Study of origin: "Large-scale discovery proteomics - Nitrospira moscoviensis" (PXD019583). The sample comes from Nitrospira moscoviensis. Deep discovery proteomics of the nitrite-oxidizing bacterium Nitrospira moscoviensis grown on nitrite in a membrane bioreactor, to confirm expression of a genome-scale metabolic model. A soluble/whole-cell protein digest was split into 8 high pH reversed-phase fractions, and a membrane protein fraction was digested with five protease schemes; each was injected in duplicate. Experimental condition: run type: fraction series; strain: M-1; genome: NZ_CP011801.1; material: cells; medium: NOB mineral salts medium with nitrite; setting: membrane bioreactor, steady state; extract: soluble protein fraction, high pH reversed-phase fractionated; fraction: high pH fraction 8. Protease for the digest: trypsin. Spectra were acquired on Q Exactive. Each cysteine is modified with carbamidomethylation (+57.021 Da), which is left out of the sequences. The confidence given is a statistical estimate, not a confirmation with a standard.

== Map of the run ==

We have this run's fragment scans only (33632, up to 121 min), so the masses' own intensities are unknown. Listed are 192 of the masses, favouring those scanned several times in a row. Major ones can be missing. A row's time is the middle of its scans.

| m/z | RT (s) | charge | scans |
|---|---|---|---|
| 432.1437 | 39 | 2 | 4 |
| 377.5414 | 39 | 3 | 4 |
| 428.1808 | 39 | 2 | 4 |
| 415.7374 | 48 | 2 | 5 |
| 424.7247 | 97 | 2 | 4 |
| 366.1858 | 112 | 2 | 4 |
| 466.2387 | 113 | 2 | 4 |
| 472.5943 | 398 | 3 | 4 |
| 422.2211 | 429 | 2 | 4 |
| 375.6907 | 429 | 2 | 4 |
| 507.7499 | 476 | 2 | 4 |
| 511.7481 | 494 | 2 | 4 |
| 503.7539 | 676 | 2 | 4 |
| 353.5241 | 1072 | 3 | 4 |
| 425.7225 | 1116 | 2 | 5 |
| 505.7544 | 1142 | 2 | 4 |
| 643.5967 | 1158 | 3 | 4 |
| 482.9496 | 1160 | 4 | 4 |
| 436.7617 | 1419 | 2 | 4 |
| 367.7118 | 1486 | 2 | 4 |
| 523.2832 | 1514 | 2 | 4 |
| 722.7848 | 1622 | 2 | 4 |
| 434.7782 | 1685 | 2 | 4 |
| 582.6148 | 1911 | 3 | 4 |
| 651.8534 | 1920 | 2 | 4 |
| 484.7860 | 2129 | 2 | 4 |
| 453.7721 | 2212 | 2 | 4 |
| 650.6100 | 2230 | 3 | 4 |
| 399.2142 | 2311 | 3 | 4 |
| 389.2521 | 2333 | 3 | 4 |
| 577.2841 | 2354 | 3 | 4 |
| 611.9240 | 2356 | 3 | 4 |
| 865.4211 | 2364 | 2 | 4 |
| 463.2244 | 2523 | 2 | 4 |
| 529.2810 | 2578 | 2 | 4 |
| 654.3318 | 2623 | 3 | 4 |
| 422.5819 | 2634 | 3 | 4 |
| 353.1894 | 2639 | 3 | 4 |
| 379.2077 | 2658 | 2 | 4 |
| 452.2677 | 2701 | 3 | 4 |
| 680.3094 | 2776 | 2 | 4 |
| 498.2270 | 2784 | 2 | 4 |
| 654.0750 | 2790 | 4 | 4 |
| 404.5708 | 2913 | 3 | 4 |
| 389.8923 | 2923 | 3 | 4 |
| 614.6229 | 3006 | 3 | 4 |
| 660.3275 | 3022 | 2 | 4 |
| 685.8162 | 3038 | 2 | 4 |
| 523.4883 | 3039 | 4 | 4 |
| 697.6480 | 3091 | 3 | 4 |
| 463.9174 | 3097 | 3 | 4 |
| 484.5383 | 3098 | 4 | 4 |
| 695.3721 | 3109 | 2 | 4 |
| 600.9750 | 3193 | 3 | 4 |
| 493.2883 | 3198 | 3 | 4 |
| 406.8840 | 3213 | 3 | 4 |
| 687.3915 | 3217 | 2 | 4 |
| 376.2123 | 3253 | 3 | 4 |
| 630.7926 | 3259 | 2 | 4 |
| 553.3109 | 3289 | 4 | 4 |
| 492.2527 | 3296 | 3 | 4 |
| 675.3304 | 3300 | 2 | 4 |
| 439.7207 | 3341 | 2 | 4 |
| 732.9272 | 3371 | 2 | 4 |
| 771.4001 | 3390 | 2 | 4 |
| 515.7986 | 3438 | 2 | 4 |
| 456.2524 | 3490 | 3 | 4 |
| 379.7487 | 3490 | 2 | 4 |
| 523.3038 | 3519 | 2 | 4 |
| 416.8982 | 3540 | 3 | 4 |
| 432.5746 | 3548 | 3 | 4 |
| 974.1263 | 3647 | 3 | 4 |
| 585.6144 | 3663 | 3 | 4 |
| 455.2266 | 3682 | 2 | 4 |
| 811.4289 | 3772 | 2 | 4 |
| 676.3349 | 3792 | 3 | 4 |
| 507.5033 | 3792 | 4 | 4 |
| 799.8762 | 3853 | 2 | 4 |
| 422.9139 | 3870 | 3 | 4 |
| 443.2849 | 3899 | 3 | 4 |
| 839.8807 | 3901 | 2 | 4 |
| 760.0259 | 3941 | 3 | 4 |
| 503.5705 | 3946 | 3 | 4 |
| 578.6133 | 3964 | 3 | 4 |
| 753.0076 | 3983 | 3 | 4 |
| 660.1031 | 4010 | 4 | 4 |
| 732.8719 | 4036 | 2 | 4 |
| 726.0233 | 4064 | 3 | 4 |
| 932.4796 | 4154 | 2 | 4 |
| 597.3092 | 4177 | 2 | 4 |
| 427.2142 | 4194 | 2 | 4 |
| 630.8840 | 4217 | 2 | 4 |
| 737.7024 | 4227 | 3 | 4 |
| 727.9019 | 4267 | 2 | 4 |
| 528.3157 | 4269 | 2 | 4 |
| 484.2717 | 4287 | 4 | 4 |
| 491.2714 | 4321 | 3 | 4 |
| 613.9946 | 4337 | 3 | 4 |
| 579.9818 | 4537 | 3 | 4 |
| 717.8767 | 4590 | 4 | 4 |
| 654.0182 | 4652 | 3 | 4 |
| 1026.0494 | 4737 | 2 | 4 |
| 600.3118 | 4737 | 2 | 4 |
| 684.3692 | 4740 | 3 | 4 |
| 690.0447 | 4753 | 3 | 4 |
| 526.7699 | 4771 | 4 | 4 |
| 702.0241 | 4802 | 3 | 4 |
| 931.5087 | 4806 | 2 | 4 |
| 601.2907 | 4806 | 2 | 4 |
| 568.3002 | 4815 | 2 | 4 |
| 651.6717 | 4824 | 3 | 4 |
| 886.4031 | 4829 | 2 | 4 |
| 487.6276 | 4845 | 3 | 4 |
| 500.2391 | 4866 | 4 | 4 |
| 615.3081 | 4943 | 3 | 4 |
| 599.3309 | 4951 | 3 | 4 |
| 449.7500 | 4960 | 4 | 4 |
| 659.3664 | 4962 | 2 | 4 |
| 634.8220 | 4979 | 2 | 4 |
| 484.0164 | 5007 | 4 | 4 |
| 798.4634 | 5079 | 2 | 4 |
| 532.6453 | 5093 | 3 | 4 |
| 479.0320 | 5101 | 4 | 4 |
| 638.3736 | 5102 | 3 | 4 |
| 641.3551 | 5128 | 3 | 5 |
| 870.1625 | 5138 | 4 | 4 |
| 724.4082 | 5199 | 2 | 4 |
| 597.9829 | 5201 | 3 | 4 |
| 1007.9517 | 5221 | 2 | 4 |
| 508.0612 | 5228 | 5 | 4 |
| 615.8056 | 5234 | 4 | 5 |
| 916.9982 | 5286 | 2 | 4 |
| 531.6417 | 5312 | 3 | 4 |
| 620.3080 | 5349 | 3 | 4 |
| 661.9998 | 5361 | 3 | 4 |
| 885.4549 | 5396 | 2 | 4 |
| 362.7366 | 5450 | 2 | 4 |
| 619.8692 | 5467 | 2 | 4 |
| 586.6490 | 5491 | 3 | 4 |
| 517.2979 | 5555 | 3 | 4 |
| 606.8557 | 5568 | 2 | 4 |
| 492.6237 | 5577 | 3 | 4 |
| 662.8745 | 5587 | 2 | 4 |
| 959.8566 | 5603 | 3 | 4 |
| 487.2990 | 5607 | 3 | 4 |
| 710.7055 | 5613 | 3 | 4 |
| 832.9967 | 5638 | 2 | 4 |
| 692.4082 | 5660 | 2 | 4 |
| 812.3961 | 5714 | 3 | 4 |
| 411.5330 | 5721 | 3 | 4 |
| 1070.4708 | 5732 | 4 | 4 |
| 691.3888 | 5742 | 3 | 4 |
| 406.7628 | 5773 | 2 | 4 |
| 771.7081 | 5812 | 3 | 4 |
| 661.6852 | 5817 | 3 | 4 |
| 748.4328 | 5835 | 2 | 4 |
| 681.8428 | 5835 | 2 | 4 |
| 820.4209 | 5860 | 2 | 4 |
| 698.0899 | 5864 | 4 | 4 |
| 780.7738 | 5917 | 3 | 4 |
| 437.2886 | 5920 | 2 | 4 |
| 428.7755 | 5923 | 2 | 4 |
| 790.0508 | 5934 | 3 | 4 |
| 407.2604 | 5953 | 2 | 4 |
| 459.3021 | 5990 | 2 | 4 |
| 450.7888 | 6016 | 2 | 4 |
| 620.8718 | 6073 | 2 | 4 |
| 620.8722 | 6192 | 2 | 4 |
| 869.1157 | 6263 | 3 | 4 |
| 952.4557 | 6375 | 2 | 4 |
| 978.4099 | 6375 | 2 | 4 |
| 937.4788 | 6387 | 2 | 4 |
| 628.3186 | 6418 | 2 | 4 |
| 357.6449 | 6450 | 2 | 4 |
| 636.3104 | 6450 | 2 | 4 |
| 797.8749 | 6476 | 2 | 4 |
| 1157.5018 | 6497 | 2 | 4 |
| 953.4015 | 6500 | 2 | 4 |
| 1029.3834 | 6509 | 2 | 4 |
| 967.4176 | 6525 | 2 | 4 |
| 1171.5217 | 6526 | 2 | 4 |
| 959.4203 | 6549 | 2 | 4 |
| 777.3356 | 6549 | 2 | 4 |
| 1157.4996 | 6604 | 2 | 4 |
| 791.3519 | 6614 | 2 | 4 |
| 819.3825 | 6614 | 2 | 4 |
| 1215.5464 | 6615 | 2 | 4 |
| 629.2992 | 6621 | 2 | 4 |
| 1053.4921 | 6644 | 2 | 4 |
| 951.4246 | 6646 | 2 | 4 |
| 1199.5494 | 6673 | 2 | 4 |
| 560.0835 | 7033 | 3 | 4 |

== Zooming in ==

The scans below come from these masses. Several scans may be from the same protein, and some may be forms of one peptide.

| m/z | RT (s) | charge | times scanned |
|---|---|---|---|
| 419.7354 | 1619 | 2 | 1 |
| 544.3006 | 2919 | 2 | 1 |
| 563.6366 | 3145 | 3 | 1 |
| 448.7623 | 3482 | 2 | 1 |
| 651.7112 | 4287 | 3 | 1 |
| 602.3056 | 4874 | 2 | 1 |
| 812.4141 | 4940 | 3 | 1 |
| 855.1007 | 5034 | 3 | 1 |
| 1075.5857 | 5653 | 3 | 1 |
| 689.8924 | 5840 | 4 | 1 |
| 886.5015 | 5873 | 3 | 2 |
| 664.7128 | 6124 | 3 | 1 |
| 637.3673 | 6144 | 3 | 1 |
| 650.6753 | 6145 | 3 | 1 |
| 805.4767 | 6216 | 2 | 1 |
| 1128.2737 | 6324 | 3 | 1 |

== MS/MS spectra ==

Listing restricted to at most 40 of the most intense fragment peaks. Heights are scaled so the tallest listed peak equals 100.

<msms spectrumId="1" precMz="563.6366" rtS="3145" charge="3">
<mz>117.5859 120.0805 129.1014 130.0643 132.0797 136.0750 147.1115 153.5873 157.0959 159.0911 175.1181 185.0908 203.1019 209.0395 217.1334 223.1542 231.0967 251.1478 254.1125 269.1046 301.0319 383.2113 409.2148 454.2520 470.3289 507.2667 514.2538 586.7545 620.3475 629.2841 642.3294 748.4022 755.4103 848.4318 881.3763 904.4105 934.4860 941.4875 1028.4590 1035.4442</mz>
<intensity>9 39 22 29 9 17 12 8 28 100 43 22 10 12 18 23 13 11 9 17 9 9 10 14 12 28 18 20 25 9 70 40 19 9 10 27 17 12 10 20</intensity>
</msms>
Possible peptides:
- HIAQGLQWISTAAHR [near certain]
Source protein: Methyltransferase type 11 domain-containing protein (NITMOv2_2450, A0A0K2GD39)
Peak annotations: W immonium = 159.09; y1 = 175.12; a2 = 223.15; b2 = 251.15; y3 = 383.21; y4 = 454.25; b5 = 507.27; b6 = 620.35; y6 = 642.33; b7 = 748.40; y7 = 755.41; b8 = 934.49; y8 = 941.49

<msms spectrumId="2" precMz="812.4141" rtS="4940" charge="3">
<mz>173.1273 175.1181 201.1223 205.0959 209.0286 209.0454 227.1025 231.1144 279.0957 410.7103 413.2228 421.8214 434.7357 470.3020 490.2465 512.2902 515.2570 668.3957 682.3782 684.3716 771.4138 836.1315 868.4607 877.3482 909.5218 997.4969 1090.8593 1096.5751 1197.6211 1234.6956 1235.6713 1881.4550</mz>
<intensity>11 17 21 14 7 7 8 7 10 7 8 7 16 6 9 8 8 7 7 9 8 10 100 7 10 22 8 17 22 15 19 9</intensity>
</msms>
Possible peptides:
- FGANGLMVFTTVTVEPSATVHTR [very likely]
Source protein: Putative isomerase (yddE, A0A0K2GC12)
Peak annotations: internal TV-CO = 173.13; y1 = 175.12; internal TV = 201.12; b2 = 205.10; internal EP = 227.10; internal MV = 231.11; y3 = 413.22; y8^2 = 434.74; y9-H2O^2 = 490.25; y4 = 512.29; y6 = 684.37; y7 = 771.41; y8 = 868.46; y9 = 997.50; y10 = 1096.58; y11 = 1197.62

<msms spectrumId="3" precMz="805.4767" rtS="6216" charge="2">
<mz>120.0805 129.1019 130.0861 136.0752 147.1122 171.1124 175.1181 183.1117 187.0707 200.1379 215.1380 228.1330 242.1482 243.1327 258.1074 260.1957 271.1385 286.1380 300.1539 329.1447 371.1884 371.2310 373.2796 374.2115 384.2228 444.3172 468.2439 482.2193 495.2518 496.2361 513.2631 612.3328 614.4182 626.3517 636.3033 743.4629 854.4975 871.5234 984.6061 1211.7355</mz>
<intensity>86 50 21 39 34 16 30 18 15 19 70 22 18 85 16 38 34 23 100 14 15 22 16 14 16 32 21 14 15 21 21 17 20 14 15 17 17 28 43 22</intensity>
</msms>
Possible peptides:
- IEGVNLLQEAVAILK [near certain]
Source protein: AsmA domain-containing protein (NITMOv2_0201, A0A0K2G6P0)
Peak annotations: y1-H2O = 129.10; y1-NH3 = 130.09; y1 = 147.11; internal AV = 171.11; internal EG = 187.07; internal NL-CO = 200.14; a2 = 215.14; internal NL = 228.13; internal LQ = 242.15; b2 = 243.13; internal QE = 258.11; y2 = 260.20; internal GVN = 271.14; internal EGV = 286.14; b3 = 300.15; internal QEA = 329.14; internal LQE = 371.19; y3 = 373.28; internal GVNL = 384.22; y4 = 444.32; b5-H2O = 495.25; b5-NH3 = 496.24; b5 = 513.26; y6 = 614.42; b6 = 626.35; y7 = 743.46; y8-NH3 = 854.50; y8 = 871.52; y9 = 984.61; y11 = 1211.74

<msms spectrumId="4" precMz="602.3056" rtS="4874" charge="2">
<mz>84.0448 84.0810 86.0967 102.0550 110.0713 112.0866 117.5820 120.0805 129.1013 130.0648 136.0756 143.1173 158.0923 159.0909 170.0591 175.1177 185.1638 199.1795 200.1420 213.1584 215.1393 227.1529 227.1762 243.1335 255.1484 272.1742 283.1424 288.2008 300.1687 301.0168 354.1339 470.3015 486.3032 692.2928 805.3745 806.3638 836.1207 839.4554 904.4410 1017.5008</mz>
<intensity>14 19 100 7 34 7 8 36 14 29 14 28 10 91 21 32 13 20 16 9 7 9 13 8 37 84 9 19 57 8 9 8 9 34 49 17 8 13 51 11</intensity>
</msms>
Possible peptides:
- WLVLGCGWGR [very likely]
Source protein: Methyltransferase type 11 domain-containing protein (NITMOv2_2450, A0A0K2GD39)
Peak annotations: L/I immonium = 86.10; R-NH3 immonium = 112.09; y1-NH3 = 158.09; W immonium = 159.09; y1 = 175.12; internal LV-CO = 185.16; internal LV = 213.16; a2 = 272.17; b2 = 300.17; y6 = 692.29; y7 = 805.37; y8 = 904.44

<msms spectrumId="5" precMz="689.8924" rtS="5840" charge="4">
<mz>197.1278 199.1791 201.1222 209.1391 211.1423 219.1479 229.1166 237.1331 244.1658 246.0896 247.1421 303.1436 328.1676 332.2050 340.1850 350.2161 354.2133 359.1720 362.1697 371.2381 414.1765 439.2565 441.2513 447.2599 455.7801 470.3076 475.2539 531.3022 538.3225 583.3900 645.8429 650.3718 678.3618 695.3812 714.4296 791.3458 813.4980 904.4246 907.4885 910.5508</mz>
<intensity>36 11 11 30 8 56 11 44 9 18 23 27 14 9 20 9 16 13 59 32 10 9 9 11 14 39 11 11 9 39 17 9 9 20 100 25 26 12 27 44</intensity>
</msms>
Possible peptides:
- HVIADTKWPIEVVSTGLPVMIVPVR [very likely]
Source protein: Putative isomerase (yddE, A0A0K2GC12)
Peak annotations: internal PV = 197.13; internal EV-CO = 201.12; a2 = 209.14; internal PI = 211.14; internal EV = 229.12; b2 = 237.13; internal PVM = 328.17; b3-H2O = 332.21; internal PIE = 340.19; b3 = 350.22; y3-NH3 = 354.21; y3 = 371.24; internal PIEV = 439.26; internal LPVM = 441.25; y8^2 = 455.78; y4 = 470.31; internal PIEVV = 538.32; y5 = 583.39; b11^2 = 645.84; b12^2 = 695.38; y6 = 714.43; y7 = 813.50; y8 = 910.55

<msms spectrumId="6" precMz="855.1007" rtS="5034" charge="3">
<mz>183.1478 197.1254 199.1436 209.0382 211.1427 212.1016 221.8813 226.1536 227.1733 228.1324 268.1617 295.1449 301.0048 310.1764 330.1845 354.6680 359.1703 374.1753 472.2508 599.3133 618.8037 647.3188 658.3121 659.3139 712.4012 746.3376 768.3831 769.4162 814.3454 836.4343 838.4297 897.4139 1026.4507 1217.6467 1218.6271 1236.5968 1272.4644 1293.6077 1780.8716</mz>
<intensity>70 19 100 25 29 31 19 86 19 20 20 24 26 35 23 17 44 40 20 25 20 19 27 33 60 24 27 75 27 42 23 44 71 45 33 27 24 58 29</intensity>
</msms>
Possible peptides:
- VVMTQPKPEFLGPIEETEDLYK [very likely]
Source protein: Putative isomerase (yddE, A0A0K2GC12)
Peak annotations: b2 = 199.14; y2 = 310.18; b3 = 330.18; internal PKPEF = 599.31; y10^2 = 618.80; y11^2 = 647.32; internal PKPEFL = 712.40; y6 = 768.38; b14^2 = 769.42; y7 = 897.41; y8 = 1026.45; y10 = 1236.60; y11 = 1293.61

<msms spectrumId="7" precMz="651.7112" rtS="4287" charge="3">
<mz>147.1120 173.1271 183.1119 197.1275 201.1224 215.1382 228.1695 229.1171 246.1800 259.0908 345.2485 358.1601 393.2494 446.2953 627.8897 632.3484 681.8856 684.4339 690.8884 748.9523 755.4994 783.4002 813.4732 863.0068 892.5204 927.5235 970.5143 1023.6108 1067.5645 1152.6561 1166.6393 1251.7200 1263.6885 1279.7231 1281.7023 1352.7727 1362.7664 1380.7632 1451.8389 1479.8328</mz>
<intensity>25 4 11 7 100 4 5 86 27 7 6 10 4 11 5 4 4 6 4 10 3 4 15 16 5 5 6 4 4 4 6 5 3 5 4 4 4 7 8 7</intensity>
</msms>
Possible peptides:
- VEVEEITLREPVITVVK [near certain]
Source protein: AsmA domain-containing protein (NITMOv2_0201, A0A0K2G6P0)
Peak annotations: y1 = 147.11; y3^2 = 173.13; internal PV = 197.13; a2 = 201.12; y4-NH3^2 = 215.14; y2-H2O = 228.17; b2 = 229.12; y2 = 246.18; internal EE = 259.09; y3 = 345.25; internal EVE = 358.16; y4 = 446.30; y11^2 = 627.89; y12^2 = 684.43; y13^2 = 748.95; y7 = 755.50; y14^2 = 813.47; y15^2 = 863.01; y16^2 = 927.52; y9-NH3 = 1023.61

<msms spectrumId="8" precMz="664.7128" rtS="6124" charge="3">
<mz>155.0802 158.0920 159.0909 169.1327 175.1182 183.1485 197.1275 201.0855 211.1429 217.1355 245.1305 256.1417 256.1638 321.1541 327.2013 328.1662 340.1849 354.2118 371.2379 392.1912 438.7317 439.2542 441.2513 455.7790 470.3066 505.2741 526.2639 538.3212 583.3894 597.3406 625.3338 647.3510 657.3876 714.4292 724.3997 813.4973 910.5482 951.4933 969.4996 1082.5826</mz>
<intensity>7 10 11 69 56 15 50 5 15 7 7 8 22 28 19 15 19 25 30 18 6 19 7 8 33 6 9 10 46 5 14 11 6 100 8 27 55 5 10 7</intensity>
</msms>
Against scan 5, the neutral mass is about 764.42 Da lighter. The peaks in common include scan 5's y3, y4, y5, y6, y7, y8 and y8^2.
Possible peptides:
- WPIEVVSTGLPVMIVPVR [near certain]
Source protein: Putative isomerase (yddE, A0A0K2GC12)
Peak annotations: y1-NH3 = 158.09; W immonium = 159.09; internal PV-CO = 169.13; y1 = 175.12; internal PI-CO = 183.15; internal PV = 197.13; internal PI = 211.14; internal MI-CO = 217.14; internal MI = 245.13; a2 = 256.14; internal PVM = 328.17; internal PIE = 340.18; y3-NH3 = 354.21; y3 = 371.24; internal PIEV = 439.25; internal LPVM = 441.25; y8^2 = 455.78; y4 = 470.31; b4 = 526.26; internal PIEVV = 538.32; y5 = 583.39; a5 = 597.34; b5 = 625.33; y6 = 714.43; b6 = 724.40; y7 = 813.50; y8 = 910.55; b9-H2O = 951.49; b9 = 969.50; b10 = 1082.58

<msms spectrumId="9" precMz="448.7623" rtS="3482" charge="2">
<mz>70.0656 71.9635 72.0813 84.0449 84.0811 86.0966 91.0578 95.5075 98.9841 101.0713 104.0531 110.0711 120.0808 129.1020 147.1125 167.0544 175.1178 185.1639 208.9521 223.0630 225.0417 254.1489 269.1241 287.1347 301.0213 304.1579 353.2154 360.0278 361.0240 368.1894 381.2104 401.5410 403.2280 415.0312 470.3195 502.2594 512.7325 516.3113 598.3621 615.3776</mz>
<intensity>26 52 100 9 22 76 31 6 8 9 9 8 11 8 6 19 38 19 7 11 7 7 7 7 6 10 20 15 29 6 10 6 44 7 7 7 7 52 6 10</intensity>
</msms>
Possible peptides:
- [Gln->pyro-Glu]-QGLVIVER [near certain]
Source protein: AsmA domain-containing protein (NITMOv2_0201, A0A0K2G6P0)
Peak annotations: V immonium = 72.08; a1 = 84.04; L/I immonium = 86.10; Q immonium = 101.07; y1 = 175.12; a3 = 254.15; y2-NH3 = 287.13; y2 = 304.16; a4 = 353.22; b4 = 381.21; y3 = 403.23; y4 = 516.31; y5 = 615.38

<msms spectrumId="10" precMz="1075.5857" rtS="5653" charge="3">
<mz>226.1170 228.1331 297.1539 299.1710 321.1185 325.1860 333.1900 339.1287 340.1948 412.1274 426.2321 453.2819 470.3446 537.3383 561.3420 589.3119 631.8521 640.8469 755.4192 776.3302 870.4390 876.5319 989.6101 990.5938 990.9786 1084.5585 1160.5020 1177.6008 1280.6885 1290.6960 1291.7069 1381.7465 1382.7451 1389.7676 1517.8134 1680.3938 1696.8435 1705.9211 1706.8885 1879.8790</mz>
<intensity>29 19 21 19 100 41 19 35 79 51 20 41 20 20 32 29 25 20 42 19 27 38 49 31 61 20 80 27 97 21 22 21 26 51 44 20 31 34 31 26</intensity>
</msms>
Possible peptides:
- LGQTPTLHLDTLVQPLNTPVTLDGHFGPLK at M+2 [very likely]
Source protein: AsmA domain-containing protein (NITMOv2_0201, A0A0K2G6P0)
Peak annotations: b3 = 299.17; internal VQP = 325.19; internal PLNT = 426.23; y5 = 561.34; b11^2 = 589.31; y12-H2O^2 = 631.85; y12^2 = 640.85; y7 = 755.42; y8 = 870.44; y10 = 1084.56; b11 = 1177.60; y12 = 1280.69; b12 = 1290.70; b12 13C = 1291.71; y13 = 1381.75; y13 13C = 1382.75; b13 = 1389.77; b14 = 1517.81; y16 = 1705.92

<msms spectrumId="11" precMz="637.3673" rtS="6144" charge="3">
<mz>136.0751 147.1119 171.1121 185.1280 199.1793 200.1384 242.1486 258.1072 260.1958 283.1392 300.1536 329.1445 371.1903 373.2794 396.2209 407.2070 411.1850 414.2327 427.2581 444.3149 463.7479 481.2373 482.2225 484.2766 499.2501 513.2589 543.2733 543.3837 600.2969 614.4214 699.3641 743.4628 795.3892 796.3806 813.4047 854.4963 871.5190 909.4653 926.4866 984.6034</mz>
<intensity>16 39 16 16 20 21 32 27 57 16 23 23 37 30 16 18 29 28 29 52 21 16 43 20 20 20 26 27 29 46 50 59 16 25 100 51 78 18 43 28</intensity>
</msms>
Against scan 3, the neutral mass is about 300.14 Da heavier. Recurring here: scan 3's y1, y2, y3, y4, y6, y7, y8 and y9. Shifted by that mass: that scan's b2 to 543.27 (b5 here), b3 to 600.30 (b6 here), b5 to 813.40 (b8 here), b6 to 926.49 (b9 here).
Possible peptides:
- DGKIEGVNLLQEAVAILK [near certain]
Source protein: AsmA domain-containing protein (NITMOv2_0201, A0A0K2G6P0)
Peak annotations: y1 = 147.11; internal AV = 171.11; internal AI = 185.13; internal LQ = 242.15; internal QE = 258.11; y2 = 260.20; b3-H2O = 283.14; internal IEG = 300.15; internal QEA = 329.14; internal LQE = 371.19; y3 = 373.28; b4-H2O = 396.22; b8^2 = 407.21; b4 = 414.23; y8-H2O^2 = 427.26; y4 = 444.31; b9^2 = 463.75; internal LLQE = 484.28; b5 = 543.27; y5 = 543.38; b6 = 600.30; y6 = 614.42; b7 = 699.36; y7 = 743.46; b8-H2O = 795.39; b8-NH3 = 796.38; b8 = 813.40; y8-NH3 = 854.50; y8 = 871.52; b9-NH3 = 909.47; b9 = 926.49; y9 = 984.60

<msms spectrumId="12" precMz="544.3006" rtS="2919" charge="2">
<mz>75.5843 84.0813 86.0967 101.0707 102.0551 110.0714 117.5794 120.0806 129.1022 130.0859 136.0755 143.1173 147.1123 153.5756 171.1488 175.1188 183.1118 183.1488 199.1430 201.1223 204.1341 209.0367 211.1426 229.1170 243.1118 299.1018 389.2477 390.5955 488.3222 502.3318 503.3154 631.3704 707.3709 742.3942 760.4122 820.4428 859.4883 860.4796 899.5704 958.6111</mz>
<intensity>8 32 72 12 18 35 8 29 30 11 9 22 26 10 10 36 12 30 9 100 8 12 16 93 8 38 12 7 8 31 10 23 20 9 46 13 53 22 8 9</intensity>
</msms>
Possible peptides:
- VEVEEITLR [near certain]
Source protein: AsmA domain-containing protein (NITMOv2_0201, A0A0K2G6P0)
Peak annotations: L/I immonium = 86.10; E immonium = 102.06; y1 = 175.12; a2 = 201.12; b2 = 229.12; y3 = 389.25; y4 = 502.33; y5 = 631.37; y6-H2O = 742.39; y6 = 760.41; y7 = 859.49

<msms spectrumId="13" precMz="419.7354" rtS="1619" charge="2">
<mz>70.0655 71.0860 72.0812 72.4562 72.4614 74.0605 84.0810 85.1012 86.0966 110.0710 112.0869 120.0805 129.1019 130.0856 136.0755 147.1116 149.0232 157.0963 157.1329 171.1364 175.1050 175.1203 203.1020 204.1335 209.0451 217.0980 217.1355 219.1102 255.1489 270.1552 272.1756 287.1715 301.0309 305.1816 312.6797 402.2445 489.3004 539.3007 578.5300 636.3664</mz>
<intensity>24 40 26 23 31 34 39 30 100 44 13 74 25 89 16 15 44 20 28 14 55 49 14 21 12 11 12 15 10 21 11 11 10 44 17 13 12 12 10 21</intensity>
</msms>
Possible peptides:
- TTFAITGK [near certain]
Source protein: AsmA domain-containing protein (NITMOv2_0201, A0A0K2G6P0)
Peak annotations: a1 = 74.06; K-NH3 immonium = 84.08; L/I immonium = 86.10; F immonium = 120.08; y1-H2O = 129.10; y1-NH3 = 130.09; y1 = 147.11; a2 = 175.11; b2 = 203.10; y2 = 204.13; internal FA = 219.11; y3-H2O = 287.17; y3 = 305.18; y5 = 489.30; y6 = 636.37

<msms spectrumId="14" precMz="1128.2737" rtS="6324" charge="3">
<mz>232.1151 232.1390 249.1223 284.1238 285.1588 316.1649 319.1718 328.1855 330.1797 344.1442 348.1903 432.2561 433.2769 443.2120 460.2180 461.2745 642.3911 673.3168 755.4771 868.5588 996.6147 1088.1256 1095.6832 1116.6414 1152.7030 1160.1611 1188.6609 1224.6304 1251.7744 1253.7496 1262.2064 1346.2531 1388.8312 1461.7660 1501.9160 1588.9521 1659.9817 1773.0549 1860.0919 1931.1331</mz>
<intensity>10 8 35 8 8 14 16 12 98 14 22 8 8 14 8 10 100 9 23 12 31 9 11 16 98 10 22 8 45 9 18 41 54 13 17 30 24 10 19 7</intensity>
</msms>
Possible peptides:
- FTVLDDPAFGSGPFASLASLHVGVQLLPLLSGR at M+1 [near certain]
Source protein: AsmA domain-containing protein (NITMOv2_0201, A0A0K2G6P0)
Peak annotations: y2 = 232.14; b2 = 249.12; internal DPA = 284.12; internal PAF = 316.16; y3 = 319.17; internal VLD = 328.19; b3-H2O = 330.18; internal LDD = 344.14; b3 = 348.19; y4 = 432.26; a4 = 433.28; internal VLDD = 443.21; internal PAFGS = 460.22; b4 = 461.27; y6 = 642.39; b6-H2O = 673.32; y7 = 755.48; y8 = 868.56; y9 = 996.61; y21^2 = 1088.13; y10 = 1095.68; y22^2 = 1116.64; y11 = 1152.70; y23^2 = 1160.16; y24^2 = 1188.66; y12 = 1251.77; y25^2 = 1262.21; y27^2 = 1346.25; y13 = 1388.83; y14 = 1501.92; y15 = 1588.95; y16 = 1659.98; y17 = 1773.05; y18 = 1860.09; y19 = 1931.13

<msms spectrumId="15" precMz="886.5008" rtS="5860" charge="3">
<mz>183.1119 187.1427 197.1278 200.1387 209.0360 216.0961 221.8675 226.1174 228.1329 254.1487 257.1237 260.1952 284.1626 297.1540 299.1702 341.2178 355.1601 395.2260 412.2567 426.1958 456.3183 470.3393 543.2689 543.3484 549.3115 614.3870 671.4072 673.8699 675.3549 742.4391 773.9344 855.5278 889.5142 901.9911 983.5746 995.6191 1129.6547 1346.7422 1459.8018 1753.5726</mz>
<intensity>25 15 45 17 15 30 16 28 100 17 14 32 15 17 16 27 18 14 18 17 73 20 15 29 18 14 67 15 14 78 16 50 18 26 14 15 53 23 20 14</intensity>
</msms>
Possible peptides:
- LNLALNLHLSQELSQQLAGASPVIK [near certain]
Source protein: AsmA domain-containing protein (NITMOv2_0201, A0A0K2G6P0)
Peak annotations: internal PV = 197.13; a2 = 200.14; internal SQ = 216.10; b2 = 228.13; internal QQ = 257.12; y2 = 260.20; internal NLA = 299.17; b3 = 341.22; b4-NH3 = 395.23; b4 = 412.26; y4 = 456.32; y5 = 543.35; y6 = 614.39; y7 = 671.41; b12^2 = 673.87; y8 = 742.44; b14^2 = 773.93; y9 = 855.53; b8 = 889.51; b16^2 = 901.99; y10 = 983.57; b12 = 1346.74; b13 = 1459.80

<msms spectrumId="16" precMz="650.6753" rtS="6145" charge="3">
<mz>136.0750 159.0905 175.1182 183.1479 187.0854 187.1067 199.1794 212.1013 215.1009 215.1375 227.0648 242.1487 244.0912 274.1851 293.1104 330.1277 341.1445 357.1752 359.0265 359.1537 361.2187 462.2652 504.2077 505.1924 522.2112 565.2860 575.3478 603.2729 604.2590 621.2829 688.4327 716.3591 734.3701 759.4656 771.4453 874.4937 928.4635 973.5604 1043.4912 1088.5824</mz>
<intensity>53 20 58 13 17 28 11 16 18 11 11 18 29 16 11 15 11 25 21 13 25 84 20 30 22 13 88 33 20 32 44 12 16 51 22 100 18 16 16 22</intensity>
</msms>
Possible peptides:
- QTEYVLQDVDALLTSVR [near certain]
Source protein: AsmA domain-containing protein (NITMOv2_0201, A0A0K2G6P0)
Peak annotations: Y immonium = 136.08; y1 = 175.12; internal SV = 187.11; b2-H2O = 212.10; internal DV = 215.10; internal LT = 215.14; internal LQ = 242.15; internal QD = 244.09; y2 = 274.19; internal EY = 293.11; internal DVD = 330.13; b3-H2O = 341.14; internal LQD = 357.18; b3 = 359.15; y3 = 361.22; y4 = 462.27; b4-H2O = 504.21; b4-NH3 = 505.19; b4 = 522.21; y5 = 575.35; b5-H2O = 603.27; b5-NH3 = 604.26; b5 = 621.28; y6 = 688.43; b6-H2O = 716.36; b6 = 734.37; y7 = 759.47; y8 = 874.49; y9 = 973.56; y10 = 1088.58

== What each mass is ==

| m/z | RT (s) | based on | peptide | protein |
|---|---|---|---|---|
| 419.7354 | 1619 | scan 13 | TTFAITGK | AsmA domain-containing protein (A0A0K2G6P0) |
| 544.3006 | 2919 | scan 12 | VEVEEITLR | AsmA domain-containing protein (A0A0K2G6P0) |
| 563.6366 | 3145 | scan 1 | HIAQGLQWISTAAHR | Methyltransferase type 11 domain-containing protein (A0A0K2GD39) |
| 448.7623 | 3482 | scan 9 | [Gln->pyro-Glu]-QGLVIVER | AsmA domain-containing protein (A0A0K2G6P0) |
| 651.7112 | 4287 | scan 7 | VEVEEITLREPVITVVK | AsmA domain-containing protein (A0A0K2G6P0) |
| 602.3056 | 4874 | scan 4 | WLVLGCGWGR | Methyltransferase type 11 domain-containing protein (A0A0K2GD39) |
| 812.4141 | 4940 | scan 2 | FGANGLMVFTTVTVEPSATVHTR | yddE |
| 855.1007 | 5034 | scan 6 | VVMTQPKPEFLGPIEETEDLYK | yddE |
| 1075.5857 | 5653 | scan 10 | LGQTPTLHLDTLVQPLNTPVTLDGHFGPLK at M+2 | AsmA domain-containing protein (A0A0K2G6P0) |
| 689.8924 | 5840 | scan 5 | HVIADTKWPIEVVSTGLPVMIVPVR | yddE |
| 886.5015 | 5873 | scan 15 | LNLALNLHLSQELSQQLAGASPVIK | AsmA domain-containing protein (A0A0K2G6P0) |
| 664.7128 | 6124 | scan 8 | WPIEVVSTGLPVMIVPVR | yddE |
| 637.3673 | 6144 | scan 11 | DGKIEGVNLLQEAVAILK | AsmA domain-containing protein (A0A0K2G6P0) |
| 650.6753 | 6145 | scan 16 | QTEYVLQDVDALLTSVR | AsmA domain-containing protein (A0A0K2G6P0) |
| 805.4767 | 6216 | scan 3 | IEGVNLLQEAVAILK | AsmA domain-containing protein (A0A0K2G6P0) |
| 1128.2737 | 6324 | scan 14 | FTVLDDPAFGSGPFASLASLHVGVQLLPLLSGR at M+1 | AsmA domain-containing protein (A0A0K2G6P0) |

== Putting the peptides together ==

- Scans 1 and 4: 2 peptides of Methyltransferase type 11 domain-containing protein (NITMOv2_2450, A0A0K2GD39). These scans cover residues 10-24 and 88-97 of its 284 residues.
- Scans 2, 5, 6 and 8: 4 peptides of Putative isomerase (yddE, A0A0K2GC12). These scans cover residues 127-148, 158-182 and 204-226 of its 309 residues.
- Scans 3, 7, 9, 10, 11, 12, 13, 14, 15 and 16: 10 peptides of AsmA domain-containing protein (NITMOv2_0201, A0A0K2G6P0). These scans cover residues 66-115, 177-223, 240-247, 381-398, 423-430 and 452-476 of its 549 residues.